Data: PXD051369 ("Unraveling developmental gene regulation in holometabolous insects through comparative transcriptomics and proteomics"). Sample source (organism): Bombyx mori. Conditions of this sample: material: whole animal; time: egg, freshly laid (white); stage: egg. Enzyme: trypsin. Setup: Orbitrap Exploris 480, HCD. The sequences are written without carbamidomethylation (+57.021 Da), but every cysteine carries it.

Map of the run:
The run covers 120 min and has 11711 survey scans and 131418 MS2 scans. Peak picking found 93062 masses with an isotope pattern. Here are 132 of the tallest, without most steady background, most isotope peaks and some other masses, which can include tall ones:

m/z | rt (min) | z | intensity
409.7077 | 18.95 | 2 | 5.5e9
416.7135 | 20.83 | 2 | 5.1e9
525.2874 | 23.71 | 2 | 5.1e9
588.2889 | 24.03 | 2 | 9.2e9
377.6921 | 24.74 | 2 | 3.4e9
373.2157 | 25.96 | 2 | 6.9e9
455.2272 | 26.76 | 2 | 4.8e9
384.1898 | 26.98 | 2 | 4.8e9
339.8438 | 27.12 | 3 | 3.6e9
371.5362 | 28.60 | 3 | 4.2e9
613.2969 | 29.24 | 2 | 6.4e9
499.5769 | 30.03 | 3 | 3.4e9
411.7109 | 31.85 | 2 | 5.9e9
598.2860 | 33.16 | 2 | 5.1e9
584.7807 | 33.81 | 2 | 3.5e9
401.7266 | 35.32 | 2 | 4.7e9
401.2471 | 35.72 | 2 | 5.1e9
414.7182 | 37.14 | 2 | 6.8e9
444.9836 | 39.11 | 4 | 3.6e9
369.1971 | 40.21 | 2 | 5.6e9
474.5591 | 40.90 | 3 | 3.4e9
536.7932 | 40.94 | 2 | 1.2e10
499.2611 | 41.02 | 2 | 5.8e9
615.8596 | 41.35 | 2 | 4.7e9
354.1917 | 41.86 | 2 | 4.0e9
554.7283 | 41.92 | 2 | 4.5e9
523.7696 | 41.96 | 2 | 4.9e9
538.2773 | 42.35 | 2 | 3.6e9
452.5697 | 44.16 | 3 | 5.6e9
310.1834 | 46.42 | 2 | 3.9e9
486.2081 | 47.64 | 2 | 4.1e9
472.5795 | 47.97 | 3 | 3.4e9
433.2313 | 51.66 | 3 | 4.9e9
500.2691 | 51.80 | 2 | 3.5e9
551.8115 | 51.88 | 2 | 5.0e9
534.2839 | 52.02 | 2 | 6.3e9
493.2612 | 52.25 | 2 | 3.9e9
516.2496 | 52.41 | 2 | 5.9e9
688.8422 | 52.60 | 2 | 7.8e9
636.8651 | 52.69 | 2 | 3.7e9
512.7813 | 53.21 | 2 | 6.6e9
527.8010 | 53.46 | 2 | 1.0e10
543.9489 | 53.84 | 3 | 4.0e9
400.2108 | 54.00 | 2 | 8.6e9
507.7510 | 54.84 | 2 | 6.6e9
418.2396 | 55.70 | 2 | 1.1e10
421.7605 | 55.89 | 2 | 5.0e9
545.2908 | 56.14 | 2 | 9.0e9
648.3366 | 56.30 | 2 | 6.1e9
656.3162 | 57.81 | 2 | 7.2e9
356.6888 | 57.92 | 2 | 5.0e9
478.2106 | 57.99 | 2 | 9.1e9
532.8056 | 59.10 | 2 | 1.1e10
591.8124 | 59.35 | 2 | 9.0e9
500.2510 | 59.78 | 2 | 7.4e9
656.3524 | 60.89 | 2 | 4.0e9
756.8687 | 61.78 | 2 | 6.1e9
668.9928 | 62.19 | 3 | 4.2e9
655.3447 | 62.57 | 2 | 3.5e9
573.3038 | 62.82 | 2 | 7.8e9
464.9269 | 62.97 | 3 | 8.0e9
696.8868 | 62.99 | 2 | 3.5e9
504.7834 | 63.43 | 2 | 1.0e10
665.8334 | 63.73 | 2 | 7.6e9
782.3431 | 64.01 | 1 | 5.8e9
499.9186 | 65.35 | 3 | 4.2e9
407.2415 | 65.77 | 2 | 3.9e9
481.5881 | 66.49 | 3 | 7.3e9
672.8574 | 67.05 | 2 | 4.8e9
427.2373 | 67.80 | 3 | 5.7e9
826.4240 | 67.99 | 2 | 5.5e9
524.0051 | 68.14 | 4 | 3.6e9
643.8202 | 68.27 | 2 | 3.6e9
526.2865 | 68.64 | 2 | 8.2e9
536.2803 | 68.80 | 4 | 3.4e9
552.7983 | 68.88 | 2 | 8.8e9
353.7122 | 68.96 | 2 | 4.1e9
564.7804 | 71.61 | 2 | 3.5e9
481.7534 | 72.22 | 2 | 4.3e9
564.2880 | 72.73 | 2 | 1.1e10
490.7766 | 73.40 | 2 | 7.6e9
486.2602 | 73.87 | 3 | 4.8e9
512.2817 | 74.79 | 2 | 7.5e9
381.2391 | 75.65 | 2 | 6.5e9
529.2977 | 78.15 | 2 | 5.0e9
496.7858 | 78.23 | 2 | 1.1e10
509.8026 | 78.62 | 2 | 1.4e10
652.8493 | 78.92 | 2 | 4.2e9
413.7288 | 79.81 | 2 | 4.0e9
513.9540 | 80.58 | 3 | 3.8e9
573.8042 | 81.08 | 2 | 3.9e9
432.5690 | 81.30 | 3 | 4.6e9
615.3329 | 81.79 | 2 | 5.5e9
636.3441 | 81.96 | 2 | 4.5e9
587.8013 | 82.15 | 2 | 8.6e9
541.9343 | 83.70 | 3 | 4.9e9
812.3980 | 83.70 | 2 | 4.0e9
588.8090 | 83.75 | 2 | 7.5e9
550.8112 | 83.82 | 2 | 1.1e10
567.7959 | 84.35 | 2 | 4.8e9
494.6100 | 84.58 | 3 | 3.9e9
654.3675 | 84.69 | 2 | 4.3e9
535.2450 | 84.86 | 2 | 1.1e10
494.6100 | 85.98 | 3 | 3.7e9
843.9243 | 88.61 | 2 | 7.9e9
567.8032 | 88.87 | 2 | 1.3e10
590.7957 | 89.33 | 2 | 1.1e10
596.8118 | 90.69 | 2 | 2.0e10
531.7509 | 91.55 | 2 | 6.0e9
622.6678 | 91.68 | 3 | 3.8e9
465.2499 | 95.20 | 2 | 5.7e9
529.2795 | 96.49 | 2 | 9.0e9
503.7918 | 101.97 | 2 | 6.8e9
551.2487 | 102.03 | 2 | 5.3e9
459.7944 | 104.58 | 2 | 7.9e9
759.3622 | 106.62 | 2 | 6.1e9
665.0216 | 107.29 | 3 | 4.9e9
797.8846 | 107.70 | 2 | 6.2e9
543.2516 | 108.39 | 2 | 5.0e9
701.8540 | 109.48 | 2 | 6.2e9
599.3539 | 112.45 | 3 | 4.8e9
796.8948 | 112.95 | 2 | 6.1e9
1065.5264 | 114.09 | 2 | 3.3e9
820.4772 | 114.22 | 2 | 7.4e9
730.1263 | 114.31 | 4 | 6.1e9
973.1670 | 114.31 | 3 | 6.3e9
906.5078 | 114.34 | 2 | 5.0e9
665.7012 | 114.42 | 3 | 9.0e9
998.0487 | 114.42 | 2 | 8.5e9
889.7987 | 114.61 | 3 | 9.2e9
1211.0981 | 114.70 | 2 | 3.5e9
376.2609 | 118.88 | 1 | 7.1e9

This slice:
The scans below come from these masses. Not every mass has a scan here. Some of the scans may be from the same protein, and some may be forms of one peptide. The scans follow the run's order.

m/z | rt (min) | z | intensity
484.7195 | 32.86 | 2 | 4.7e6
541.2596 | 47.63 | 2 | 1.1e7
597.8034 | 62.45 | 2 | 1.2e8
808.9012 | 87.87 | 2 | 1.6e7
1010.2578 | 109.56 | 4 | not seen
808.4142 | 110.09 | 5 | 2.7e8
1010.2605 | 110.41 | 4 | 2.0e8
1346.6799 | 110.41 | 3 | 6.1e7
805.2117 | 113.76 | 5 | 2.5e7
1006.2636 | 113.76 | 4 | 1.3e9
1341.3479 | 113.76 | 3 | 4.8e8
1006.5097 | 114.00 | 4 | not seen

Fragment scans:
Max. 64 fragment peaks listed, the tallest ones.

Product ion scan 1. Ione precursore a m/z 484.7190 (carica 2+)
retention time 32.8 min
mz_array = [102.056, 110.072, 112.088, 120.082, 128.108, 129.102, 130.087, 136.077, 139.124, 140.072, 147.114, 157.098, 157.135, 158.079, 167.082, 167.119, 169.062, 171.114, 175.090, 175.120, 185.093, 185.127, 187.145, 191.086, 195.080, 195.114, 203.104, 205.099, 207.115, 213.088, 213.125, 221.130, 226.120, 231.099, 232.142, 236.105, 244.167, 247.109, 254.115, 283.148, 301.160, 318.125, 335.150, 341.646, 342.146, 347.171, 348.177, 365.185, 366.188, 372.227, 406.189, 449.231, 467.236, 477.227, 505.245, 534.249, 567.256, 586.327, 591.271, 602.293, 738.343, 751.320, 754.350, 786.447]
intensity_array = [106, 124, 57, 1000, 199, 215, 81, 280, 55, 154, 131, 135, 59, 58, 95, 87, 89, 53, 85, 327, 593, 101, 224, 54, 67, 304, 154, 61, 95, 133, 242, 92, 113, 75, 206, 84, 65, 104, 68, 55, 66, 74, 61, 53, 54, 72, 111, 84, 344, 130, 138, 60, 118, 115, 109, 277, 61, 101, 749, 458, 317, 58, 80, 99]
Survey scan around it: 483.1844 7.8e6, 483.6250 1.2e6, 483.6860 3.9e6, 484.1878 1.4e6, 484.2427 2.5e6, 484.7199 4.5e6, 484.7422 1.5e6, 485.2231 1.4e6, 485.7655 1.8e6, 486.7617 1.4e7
Likeliest peptide: ETFGGAACR
Confidence: 0.99
Protein: Egg-specific protein (693022, Q17219)
Annotation:
mz,ion
102.06,a(1)
112.09,Imm-R-17
120.08,Imm-F
175.12,y(1)
203.10,a(2)
213.09,b(2)-18
231.10,b(2)
318.13,y(2)-17
335.15,y(2)
406.19,y(3)
477.23,y(4)
534.25,y(5)
591.27,y(6)
738.34,y(7)

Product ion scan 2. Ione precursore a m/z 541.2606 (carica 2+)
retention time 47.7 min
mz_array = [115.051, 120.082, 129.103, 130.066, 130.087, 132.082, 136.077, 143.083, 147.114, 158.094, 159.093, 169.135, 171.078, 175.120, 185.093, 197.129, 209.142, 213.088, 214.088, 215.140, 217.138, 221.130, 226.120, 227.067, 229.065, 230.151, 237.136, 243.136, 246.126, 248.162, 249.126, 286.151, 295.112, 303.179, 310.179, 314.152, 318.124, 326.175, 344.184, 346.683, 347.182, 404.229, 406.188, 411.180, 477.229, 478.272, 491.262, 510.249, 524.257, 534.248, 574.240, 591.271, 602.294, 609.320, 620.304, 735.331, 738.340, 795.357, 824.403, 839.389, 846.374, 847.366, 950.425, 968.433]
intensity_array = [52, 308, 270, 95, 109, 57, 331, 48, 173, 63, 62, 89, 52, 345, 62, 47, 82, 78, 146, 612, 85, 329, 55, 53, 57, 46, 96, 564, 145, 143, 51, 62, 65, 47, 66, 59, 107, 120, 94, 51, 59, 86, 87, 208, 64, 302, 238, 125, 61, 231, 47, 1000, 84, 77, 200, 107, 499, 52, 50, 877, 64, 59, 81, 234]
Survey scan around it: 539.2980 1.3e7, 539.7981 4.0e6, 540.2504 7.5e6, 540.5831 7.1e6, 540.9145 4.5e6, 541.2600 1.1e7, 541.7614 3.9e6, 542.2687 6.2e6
Compared with scan 1, the neutral mass is about 113.08 Da heavier. Recurring here: scan 1's y(1), y(3), y(4), y(5), y(6) and y(7). Shifted by that mass: that scan's b(2) to 344.18 (b(3) here).
Likeliest peptide: IETFGGAACR
Confidence: 0.99
Protein: Egg-specific protein (693022, Q17219)
Annotation:
mz,ion
115.05,internal GG
120.08,Imm-F
143.08,internal AA
158.09,y(1)-17
175.12,y(1)
215.14,a(2)
221.13,internal TF-28
243.14,b(2)
249.13,internal TF
318.12,y(2)-17
326.18,b(3)-18
344.18,b(3)
406.19,y(3)
477.23,y(4)
534.25,y(5)
574.24,y(6)-17
591.27,y(6)
738.34,y(7)
839.39,y(8)
950.43,y(9)-18
968.43,y(9)

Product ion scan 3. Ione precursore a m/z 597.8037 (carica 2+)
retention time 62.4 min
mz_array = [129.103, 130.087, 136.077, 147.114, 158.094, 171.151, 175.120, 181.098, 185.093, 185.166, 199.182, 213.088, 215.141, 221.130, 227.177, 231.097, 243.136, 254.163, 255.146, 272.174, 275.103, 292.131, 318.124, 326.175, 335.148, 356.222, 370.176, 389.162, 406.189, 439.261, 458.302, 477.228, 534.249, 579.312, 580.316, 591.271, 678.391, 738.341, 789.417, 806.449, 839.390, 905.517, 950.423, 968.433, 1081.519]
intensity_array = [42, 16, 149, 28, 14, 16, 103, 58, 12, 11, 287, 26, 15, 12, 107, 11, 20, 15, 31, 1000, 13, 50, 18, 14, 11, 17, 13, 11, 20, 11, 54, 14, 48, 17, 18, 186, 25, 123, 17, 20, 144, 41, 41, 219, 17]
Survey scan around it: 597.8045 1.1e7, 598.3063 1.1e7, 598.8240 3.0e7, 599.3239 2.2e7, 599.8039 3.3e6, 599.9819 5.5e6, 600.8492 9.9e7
Against scan 2, the neutral mass is about 113.09 Da heavier. The peaks in common include that scan's y(1), y(3), y(4), y(5), y(6), y(7), y(8) and y(9). Moved by the same mass: scan 2's b(2) to 356.22 (b(3) here).
Likeliest peptide: LIETFGGAACR
Confidence: 0.99
Protein: Egg-specific protein (693022, Q17219)
Annotation:
mz,ion
158.09,y(1)-17
175.12,y(1)
199.18,a(2)
215.14,internal IE-28
227.18,b(2)
243.14,internal IE
318.12,y(2)-17
356.22,b(3)
389.16,y(3)-17
406.19,y(3)
439.26,b(4)-18
477.23,y(4)
534.25,y(5)
591.27,y(6)
738.34,y(7)
789.42,b(8)
839.39,y(8)
950.42,y(9)-18
968.43,y(9)
1081.52,y(10)

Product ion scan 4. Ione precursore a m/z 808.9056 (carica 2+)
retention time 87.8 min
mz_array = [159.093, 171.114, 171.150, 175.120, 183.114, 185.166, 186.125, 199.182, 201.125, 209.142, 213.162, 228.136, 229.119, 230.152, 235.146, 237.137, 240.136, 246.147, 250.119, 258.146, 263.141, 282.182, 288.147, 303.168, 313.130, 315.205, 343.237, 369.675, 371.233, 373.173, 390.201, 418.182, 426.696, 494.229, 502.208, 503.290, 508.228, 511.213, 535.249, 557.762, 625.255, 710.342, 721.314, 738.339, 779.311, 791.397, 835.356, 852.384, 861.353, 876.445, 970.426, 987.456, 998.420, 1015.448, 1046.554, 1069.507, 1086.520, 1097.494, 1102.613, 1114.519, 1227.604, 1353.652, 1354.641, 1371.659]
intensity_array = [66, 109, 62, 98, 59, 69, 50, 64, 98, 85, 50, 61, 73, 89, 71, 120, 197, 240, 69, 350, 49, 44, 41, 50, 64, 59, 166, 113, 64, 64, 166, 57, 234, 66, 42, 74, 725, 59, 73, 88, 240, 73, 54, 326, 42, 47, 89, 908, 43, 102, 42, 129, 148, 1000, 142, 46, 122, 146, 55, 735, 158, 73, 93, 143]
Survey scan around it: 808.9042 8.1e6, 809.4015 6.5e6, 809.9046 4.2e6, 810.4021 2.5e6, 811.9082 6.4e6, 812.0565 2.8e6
Likeliest peptide: HVCNNLNYVISGIN
Confidence: 0.90
Protein: Egg-specific protein (693022, Q17219)
Annotation:
mz,ion
171.11,internal GI
183.11,internal IS-18
185.17,internal VI-28
201.13,internal IS
209.14,a(2)
213.16,internal VI
228.14,y(2)-18
229.12,y(2)-17
235.15,internal YV-28
237.14,b(2)
240.14,internal ISG-18
246.15,y(2)
258.15,internal ISG
263.14,internal YV
303.17,y(3)
371.23,internal ISGI
373.17,y(4)-17
390.20,y(4)
418.18,b(7)-17^2
426.70,b(7)^2
502.21,internal CNNL
503.29,y(5)
508.23,b(8)^2
511.21,b(4)
557.76,b(9)^2
625.26,b(5)
710.34,a(6)
721.31,b(6)-17
738.34,b(6)
835.36,b(7)-17
852.38,b(7)
987.46,a(8)
998.42,b(8)-17
1015.45,b(8)
1086.52,a(9)
1097.49,b(9)-17
1114.52,b(9)
1227.60,b(10)
1353.65,b(12)-18
1354.64,b(12)-17
1371.66,b(12)

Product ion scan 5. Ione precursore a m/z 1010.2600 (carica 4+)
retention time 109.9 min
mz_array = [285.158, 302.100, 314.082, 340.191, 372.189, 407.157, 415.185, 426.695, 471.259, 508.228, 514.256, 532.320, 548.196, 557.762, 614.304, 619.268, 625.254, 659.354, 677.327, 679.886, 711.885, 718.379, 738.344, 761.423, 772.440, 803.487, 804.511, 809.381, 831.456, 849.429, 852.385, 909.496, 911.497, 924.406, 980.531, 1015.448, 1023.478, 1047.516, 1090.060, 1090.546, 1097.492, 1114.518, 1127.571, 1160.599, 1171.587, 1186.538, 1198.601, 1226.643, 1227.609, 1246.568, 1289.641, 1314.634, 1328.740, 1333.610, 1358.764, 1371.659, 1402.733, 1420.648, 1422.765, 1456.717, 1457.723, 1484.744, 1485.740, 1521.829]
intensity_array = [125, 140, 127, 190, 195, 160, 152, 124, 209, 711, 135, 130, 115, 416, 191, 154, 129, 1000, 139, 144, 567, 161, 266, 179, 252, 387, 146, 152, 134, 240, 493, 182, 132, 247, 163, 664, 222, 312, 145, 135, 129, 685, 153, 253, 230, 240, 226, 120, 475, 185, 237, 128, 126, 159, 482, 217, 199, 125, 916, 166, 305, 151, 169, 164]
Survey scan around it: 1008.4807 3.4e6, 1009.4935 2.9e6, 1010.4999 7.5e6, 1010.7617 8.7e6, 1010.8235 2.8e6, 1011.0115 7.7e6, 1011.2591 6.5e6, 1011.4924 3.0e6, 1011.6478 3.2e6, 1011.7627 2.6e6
Against scan 4, this peptide measures about 2421.21 Da heavier. Shared peaks include that scan's b(7), b(7)^2, b(8), b(8)^2, b(9), b(9)^2, b(10) and b(12).
Likeliest peptide: HVCNNLNYVISGINVYNQDADIVPVVM(+15.99)AHLPAGTSAR
Confidence: 0.99
Protein: Egg-specific protein (693022, Q17219)
Annotation:
mz,ion
285.16,internal GIN
302.10,internal DAD
372.19,internal SGIN
415.19,internal DADI
426.70,b(7)^2
508.23,b(8)^2
557.76,b(9)^2
614.30,b(10)^2
625.25,b(5)
659.35,y(7)
677.33,b(12)-18^2
679.89,y(14)-64^2
711.89,y(14)^2
738.34,b(6)
761.42,y(15)^2
772.44,y(8)
849.43,b(15)^2
852.39,b(7)
909.50,y(9)
980.53,y(10)
1015.45,b(8)
1097.49,b(9)-17
1114.52,b(9)
1127.57,y(11)
1226.64,y(12)
1227.61,b(10)
1314.63,b(11)
1358.76,y(14)-64
1371.66,b(12)
1422.77,y(14)
1484.74,b(13)
1485.74,b(13) isotope
1521.83,y(15)

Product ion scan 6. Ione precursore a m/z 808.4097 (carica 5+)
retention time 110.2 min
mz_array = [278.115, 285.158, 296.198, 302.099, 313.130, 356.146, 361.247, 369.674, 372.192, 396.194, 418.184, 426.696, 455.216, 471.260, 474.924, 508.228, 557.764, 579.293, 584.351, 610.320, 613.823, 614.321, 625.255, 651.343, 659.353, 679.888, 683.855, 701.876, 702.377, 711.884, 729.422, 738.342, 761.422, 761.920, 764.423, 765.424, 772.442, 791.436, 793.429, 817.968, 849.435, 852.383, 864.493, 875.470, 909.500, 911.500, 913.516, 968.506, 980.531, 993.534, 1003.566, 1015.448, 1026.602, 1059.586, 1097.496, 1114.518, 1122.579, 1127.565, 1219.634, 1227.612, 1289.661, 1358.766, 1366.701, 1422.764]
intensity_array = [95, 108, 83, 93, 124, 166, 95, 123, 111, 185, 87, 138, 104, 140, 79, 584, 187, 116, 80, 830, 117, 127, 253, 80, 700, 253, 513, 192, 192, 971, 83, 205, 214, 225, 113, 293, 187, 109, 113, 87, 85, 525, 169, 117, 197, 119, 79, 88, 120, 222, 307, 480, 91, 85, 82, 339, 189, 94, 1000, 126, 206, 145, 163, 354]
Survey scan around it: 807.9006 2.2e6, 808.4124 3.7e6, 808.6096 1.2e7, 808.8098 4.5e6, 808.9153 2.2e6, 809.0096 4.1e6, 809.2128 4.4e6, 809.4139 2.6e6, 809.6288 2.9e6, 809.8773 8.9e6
Same neutral mass as scan 5, in a different charge state and at about the same time. Recurring here: scan 5's y(7), y(8), y(9), y(10), y(11), y(14), y(14)^2 and y(15)^2.
Likeliest peptide: HVCNNLNYVISGINVYNQDADIVPVVM(+15.99)AHLPAGTSAR
Confidence: 0.99
Protein: Egg-specific protein (693022, Q17219)
Annotation:
mz,ion
278.12,internal NY
285.16,internal GIN
296.20,internal VPV
302.10,internal DAD
313.13,b(5)^2
369.67,b(6)^2
372.19,internal SGIN
418.18,b(7)-17^2
426.70,b(7)^2
474.92,y(14)^3
508.23,b(8)^2
557.76,b(9)^2
613.82,y(12)^2
614.32,y(12)^2 isotope
625.26,b(5)
659.35,y(7)
679.89,y(14)-64^2
711.88,y(14)^2
729.42,y(15)-64^2
738.34,b(6)
761.42,y(15)^2
761.92,y(15)^2 isotope
772.44,y(8)
817.97,y(16)^2
849.44,b(15)^2
852.38,b(7)
875.47,y(17)^2
909.50,y(9)
968.51,y(19)^2
980.53,y(10)
1015.45,b(8)
1097.50,b(9)-17
1114.52,b(9)
1127.57,y(11)
1227.61,b(10)
1358.77,y(14)-64
1422.76,y(14)
Probable co-eluting peptide: TFFPEEVSSMVLTK (2+), giving y(3) 361.25, b(3) 396.19, y(7) 765.42, y(8) 864.49, y(9) 993.53, y(10) 1122.58, y(11) 1219.63, y(12) 1366.70

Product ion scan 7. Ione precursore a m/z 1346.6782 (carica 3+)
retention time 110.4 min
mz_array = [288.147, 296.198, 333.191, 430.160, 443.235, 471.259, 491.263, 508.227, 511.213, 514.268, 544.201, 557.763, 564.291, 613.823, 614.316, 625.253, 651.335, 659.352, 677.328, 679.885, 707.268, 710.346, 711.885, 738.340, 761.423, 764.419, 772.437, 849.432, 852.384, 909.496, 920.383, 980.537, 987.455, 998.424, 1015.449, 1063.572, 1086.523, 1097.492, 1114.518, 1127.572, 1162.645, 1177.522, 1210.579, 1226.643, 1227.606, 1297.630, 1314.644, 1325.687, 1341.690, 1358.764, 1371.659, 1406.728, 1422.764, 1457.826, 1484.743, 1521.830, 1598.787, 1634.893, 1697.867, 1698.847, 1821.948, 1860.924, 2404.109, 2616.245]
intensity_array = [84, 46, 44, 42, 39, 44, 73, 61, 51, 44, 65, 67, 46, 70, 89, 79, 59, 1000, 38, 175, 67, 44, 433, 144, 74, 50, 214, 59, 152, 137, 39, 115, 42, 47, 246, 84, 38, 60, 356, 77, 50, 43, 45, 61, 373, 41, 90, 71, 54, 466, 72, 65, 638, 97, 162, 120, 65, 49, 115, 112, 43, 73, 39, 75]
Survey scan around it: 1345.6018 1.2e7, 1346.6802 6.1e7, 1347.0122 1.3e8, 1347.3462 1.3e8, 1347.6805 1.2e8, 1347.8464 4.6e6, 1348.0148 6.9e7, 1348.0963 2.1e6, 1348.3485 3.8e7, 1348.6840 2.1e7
Same neutral mass as scan 6, at another charge and at about the same time. Recurring here: that scan's y(8), y(9), y(10), y(11), y(12)^2, y(14), y(14)^2 and y(15)^2.
Likeliest peptide: HVCNNLNYVISGINVYNQDADIVPVVM(+15.99)AHLPAGTSAR
Confidence: 0.99
Protein: Egg-specific protein (693022, Q17219)
Annotation:
mz,ion
296.20,internal VPV
333.19,y(3)
430.16,internal QDAD
443.24,internal PVVM(+15.99)
491.26,y(5)
508.23,b(8)^2
511.21,b(4)
557.76,b(9)^2
564.29,y(11)^2
613.82,y(12)^2
625.25,b(5)
651.34,internal PVVM(+15.99)AH
659.35,y(7)
677.33,b(12)-18^2
679.89,y(14)-64^2
710.35,a(6)
711.89,y(14)^2
738.34,b(6)
761.42,y(15)^2
772.44,y(8)
849.43,b(15)^2
852.38,b(7)
909.50,y(9)
980.54,y(10)
987.46,a(8)
998.42,b(8)-17
1015.45,b(8)
1063.57,y(11)-64
1086.52,a(9)
1097.49,b(9)-17
1114.52,b(9)
1127.57,y(11)
1162.65,y(12)-64
1210.58,b(10)-17
1226.64,y(12)
1227.61,b(10)
1314.64,b(11)
1358.76,y(14)-64
1371.66,b(12)
1422.76,y(14)
1457.83,y(15)-64
1484.74,b(13)
1521.83,y(15)
1598.79,b(14)
1697.87,b(15)
1860.92,b(16)
2404.11,b(21)

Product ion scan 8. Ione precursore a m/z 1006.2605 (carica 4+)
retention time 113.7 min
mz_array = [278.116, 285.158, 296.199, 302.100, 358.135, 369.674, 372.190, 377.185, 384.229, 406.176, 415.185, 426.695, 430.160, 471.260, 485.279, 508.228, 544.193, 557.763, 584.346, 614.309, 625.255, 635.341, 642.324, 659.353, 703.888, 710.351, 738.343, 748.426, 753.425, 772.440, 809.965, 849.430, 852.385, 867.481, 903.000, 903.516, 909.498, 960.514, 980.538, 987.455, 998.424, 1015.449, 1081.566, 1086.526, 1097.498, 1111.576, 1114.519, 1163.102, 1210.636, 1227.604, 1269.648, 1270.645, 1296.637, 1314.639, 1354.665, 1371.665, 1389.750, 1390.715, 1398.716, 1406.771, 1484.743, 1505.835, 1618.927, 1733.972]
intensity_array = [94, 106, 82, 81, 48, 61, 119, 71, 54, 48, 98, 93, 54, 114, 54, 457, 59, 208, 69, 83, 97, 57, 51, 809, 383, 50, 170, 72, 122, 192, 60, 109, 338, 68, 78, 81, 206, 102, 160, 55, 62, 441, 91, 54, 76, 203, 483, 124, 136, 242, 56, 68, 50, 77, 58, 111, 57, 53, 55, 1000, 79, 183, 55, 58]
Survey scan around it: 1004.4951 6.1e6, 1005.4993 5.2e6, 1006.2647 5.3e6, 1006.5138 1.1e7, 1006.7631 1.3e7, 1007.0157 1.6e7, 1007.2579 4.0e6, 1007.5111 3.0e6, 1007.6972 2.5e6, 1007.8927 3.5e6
Against scan 5, the neutral mass is about 16.00 Da lighter. The peaks in common include scan 5's b(11), b(12), b(13), b(15)^2, y(7), y(8), y(9) and y(10). Shifted by that mass, divided by the ion's charge: that scan's y(11) to 1111.58, y(12) to 1210.64, y(14) to 1406.77, y(14)^2 to 703.89, y(15) to 1505.84.
Likeliest peptide: HVCNNLNYVISGINVYNQDADIVPVVMAHLPAGTSAR
Confidence: 0.99
Protein: Egg-specific protein (693022, Q17219)
Annotation:
mz,ion
278.12,internal NY
285.16,internal GIN
296.20,internal VPV
302.10,internal DAD
369.67,b(6)^2
372.19,internal SGIN
377.19,internal NYV
384.23,internal GINV
406.18,internal YNQ
415.19,internal DADI
426.70,b(7)^2
430.16,internal QDAD
508.23,b(8)^2
557.76,b(9)^2
614.31,b(10)^2
625.26,b(5)
635.34,internal PVVMAH
642.32,y(7)-17
659.35,y(7)
703.89,y(14)^2
710.35,a(6)
738.34,b(6)
753.43,y(15)^2
772.44,y(8)
809.97,y(16)^2
849.43,b(15)^2
852.39,b(7)
867.48,y(17)^2
903.00,y(18)^2
909.50,y(9)
960.51,y(19)^2
980.54,y(10)
987.46,a(8)
998.42,b(8)-17
1015.45,b(8)
1081.57,y(21)^2
1086.53,a(9)
1097.50,b(9)-17
1111.58,y(11)
1114.52,b(9)
1163.10,y(22)^2
1210.64,y(12)
1227.60,b(10)
1269.65,y(24)^2
1296.64,b(11)-18
1314.64,b(11)
1371.67,b(12)
1389.75,y(14)-17
1406.77,y(14)
1484.74,b(13)
1505.84,y(15)
1618.93,y(16)

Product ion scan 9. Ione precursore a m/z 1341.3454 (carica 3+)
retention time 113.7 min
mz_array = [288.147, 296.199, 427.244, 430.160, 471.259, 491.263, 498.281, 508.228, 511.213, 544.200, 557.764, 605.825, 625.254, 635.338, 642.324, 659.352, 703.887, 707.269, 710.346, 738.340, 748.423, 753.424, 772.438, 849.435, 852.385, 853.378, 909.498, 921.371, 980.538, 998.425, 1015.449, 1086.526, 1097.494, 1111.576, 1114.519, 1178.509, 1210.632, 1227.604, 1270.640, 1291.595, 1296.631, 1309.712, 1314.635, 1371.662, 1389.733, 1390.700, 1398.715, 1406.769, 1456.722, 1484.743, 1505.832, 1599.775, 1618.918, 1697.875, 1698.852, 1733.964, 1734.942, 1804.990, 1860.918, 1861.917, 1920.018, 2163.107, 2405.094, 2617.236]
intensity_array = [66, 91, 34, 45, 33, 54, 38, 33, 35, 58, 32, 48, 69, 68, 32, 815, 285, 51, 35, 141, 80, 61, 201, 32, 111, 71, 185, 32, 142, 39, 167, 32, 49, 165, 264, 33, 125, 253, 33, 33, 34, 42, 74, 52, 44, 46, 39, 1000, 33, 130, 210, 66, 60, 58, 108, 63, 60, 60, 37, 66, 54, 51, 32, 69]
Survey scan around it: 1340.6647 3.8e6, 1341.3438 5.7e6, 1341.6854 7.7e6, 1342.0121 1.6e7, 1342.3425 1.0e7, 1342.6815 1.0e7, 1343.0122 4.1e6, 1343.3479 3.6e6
The same neutral mass as scan 8, at another charge and at about the same time. Recurring here: scan 8's y(9), y(10), y(11), y(14), y(14)^2, y(15), y(15)^2 and y(16).
Likeliest peptide: HVCNNLNYVISGINVYNQDADIVPVVMAHLPAGTSAR
Confidence: 0.99
Protein: Egg-specific protein (693022, Q17219)
Annotation:
mz,ion
296.20,internal VPV
427.24,internal PVVM
430.16,internal QDAD
491.26,y(5)
498.28,internal PVVMA
508.23,b(8)^2
511.21,b(4)
557.76,b(9)^2
605.83,y(12)^2
625.25,b(5)
635.34,internal PVVMAH
642.32,y(7)-17
659.35,y(7)
703.89,y(14)^2
710.35,a(6)
738.34,b(6)
753.42,y(15)^2
772.44,y(8)
849.44,b(15)^2
852.39,b(7)
909.50,y(9)
980.54,y(10)
998.43,b(8)-17
1015.45,b(8)
1086.53,a(9)
1097.49,b(9)-17
1111.58,y(11)
1114.52,b(9)
1227.60,b(10)
1296.63,b(11)-18
1309.71,y(13)
1314.64,b(11)
1371.66,b(12)
1389.73,y(14)-17
1406.77,y(14)
1484.74,b(13)
1505.83,y(15)
1618.92,y(16)
1733.96,y(17)
1804.99,y(18)
1860.92,b(16)
1861.92,b(16) isotope
1920.02,y(19)

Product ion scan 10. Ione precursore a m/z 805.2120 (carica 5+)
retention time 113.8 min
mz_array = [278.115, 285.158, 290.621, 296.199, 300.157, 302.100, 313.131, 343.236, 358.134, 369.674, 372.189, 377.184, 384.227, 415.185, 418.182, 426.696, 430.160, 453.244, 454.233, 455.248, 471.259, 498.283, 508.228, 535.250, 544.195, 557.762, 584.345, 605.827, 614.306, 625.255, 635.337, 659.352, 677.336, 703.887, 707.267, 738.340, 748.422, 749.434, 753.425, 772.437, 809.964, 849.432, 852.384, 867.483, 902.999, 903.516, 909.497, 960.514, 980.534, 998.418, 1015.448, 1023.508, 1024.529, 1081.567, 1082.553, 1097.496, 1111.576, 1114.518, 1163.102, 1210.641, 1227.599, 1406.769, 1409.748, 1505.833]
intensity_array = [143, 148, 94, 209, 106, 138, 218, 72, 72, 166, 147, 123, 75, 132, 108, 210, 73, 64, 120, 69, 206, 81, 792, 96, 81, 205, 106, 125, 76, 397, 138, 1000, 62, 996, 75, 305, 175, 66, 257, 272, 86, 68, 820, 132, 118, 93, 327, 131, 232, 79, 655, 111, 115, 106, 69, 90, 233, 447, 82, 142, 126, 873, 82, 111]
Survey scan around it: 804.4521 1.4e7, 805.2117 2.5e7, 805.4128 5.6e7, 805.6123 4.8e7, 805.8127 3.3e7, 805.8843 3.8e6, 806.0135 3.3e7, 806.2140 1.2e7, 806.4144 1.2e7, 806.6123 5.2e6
The same neutral mass as scan 9, at another charge and at about the same time. Shared peaks include scan 9's y(9), y(10), y(11), y(12)^2, y(14), y(14)^2, y(15) and y(15)^2.
Likeliest peptide: HVCNNLNYVISGINVYNQDADIVPVVMAHLPAGTSAR
Confidence: 0.99
Protein: Egg-specific protein (693022, Q17219)
Annotation:
mz,ion
278.12,internal NY
285.16,internal GIN
296.20,internal VPV
300.16,internal ADI
302.10,internal DAD
313.13,b(5)^2
369.67,b(6)^2
372.19,internal SGIN
377.18,internal NYV
384.23,internal GINV
415.19,internal DADI
418.18,b(7)-17^2
426.70,b(7)^2
430.16,internal QDAD
455.25,y(9)^2
508.23,b(8)^2
557.76,b(9)^2
605.83,y(12)^2
614.31,b(10)^2
625.26,b(5)
635.34,internal PVVMAH
659.35,y(7)
703.89,y(14)^2
738.34,b(6)
753.43,y(15)^2
772.44,y(8)
809.96,y(16)^2
849.43,b(15)^2
852.38,b(7)
867.48,y(17)^2
903.00,y(18)^2
909.50,y(9)
960.51,y(19)^2
980.53,y(10)
998.42,b(8)-17
1015.45,b(8)
1081.57,y(21)^2
1097.50,b(9)-17
1111.58,y(11)
1114.52,b(9)
1163.10,y(22)^2
1210.64,y(12)
1227.60,b(10)
1406.77,y(14)
1505.83,y(15)

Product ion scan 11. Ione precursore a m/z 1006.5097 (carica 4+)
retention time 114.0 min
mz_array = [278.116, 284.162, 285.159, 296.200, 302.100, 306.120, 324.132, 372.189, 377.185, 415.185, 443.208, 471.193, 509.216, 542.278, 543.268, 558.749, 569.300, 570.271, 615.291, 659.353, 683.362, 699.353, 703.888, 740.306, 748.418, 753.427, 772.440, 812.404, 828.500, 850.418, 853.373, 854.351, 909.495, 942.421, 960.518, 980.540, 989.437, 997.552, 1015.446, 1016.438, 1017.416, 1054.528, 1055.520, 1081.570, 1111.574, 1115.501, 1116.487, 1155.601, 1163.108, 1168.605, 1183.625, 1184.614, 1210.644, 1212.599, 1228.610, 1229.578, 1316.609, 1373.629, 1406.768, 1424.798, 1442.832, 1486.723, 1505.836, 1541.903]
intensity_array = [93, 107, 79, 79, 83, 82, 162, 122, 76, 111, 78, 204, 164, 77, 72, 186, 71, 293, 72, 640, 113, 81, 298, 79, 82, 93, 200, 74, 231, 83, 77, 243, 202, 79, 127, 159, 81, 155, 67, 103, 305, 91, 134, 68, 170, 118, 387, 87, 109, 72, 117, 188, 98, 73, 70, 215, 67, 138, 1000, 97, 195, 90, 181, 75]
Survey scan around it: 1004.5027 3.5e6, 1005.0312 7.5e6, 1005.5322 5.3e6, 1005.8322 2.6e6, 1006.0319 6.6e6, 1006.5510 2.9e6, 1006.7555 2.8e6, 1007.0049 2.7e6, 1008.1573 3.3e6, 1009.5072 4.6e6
Likeliest peptide: HVCNNLN(+0.98)YVISGINVYNQDADIVPVVMAHLPAGTSAR
Confidence: 0.30
Close rivals: HVCN(+0.98)NLNYVISGINVYNQDADIVPVVMAHLPAGTSAR (0.30); HVCNN(+0.98)LNYVISGINVYNQDADIVPVVMAHLPAGTSAR (0.25)
Too few site-determining ions to place the modification firmly.
Protein: Egg-specific protein (693022, Q17219)
Annotation for the leading candidate:
mz,ion
285.16,internal GIN
296.20,internal VPV
302.10,internal DAD
372.19,internal SGIN
377.19,internal NVY
415.19,internal DADI
659.35,y(7)
683.36,y(20)^3
703.89,y(14)^2
753.43,y(15)^2
772.44,y(8)
853.37,b(7)
909.50,y(9)
960.52,y(19)^2
980.54,y(10)
1016.44,b(8)
1081.57,y(21)^2
1111.57,y(11)
1115.50,b(9)
1163.11,y(22)^2
1210.64,y(12)
1228.61,b(10)
1406.77,y(14)
1505.84,y(15)

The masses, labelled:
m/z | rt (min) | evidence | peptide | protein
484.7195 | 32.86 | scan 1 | ETFGGAACR | Egg-specific protein (Q17219)
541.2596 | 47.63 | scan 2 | IETFGGAACR | Egg-specific protein (Q17219)
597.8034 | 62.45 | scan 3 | LIETFGGAACR | Egg-specific protein (Q17219)
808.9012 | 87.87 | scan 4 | HVCNNLNYVISGIN | Egg-specific protein (Q17219)
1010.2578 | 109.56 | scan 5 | HVCNNLNYVISGINVYNQDADIVPVVM(+15.99)AHLPAGTSAR | Egg-specific protein (Q17219)
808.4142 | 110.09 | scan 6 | HVCNNLNYVISGINVYNQDADIVPVVM(+15.99)AHLPAGTSAR | Egg-specific protein (Q17219)
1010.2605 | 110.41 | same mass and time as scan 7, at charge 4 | HVCNNLNYVISGINVYNQDADIVPVVM(+15.99)AHLPAGTSAR | Egg-specific protein (Q17219)
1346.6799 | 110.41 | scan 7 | HVCNNLNYVISGINVYNQDADIVPVVM(+15.99)AHLPAGTSAR | Egg-specific protein (Q17219)
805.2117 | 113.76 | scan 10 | HVCNNLNYVISGINVYNQDADIVPVVMAHLPAGTSAR | Egg-specific protein (Q17219)
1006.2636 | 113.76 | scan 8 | HVCNNLNYVISGINVYNQDADIVPVVMAHLPAGTSAR | Egg-specific protein (Q17219)
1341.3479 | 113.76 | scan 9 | HVCNNLNYVISGINVYNQDADIVPVVMAHLPAGTSAR | Egg-specific protein (Q17219)
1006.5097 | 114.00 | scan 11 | HVCNNLN(+0.98)YVISGINVYNQDADIVPVVMAHLPAGTSAR (site uncertain) | Egg-specific protein (Q17219)

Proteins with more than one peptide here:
- Scans 1, 2, 3, 4, 5, 6, 7, 8, 9, 10 and 11: 5 peptides of Egg-specific protein (693022, Q17219). These scans cover residues 396-406 and 413-449 of its 559 residues.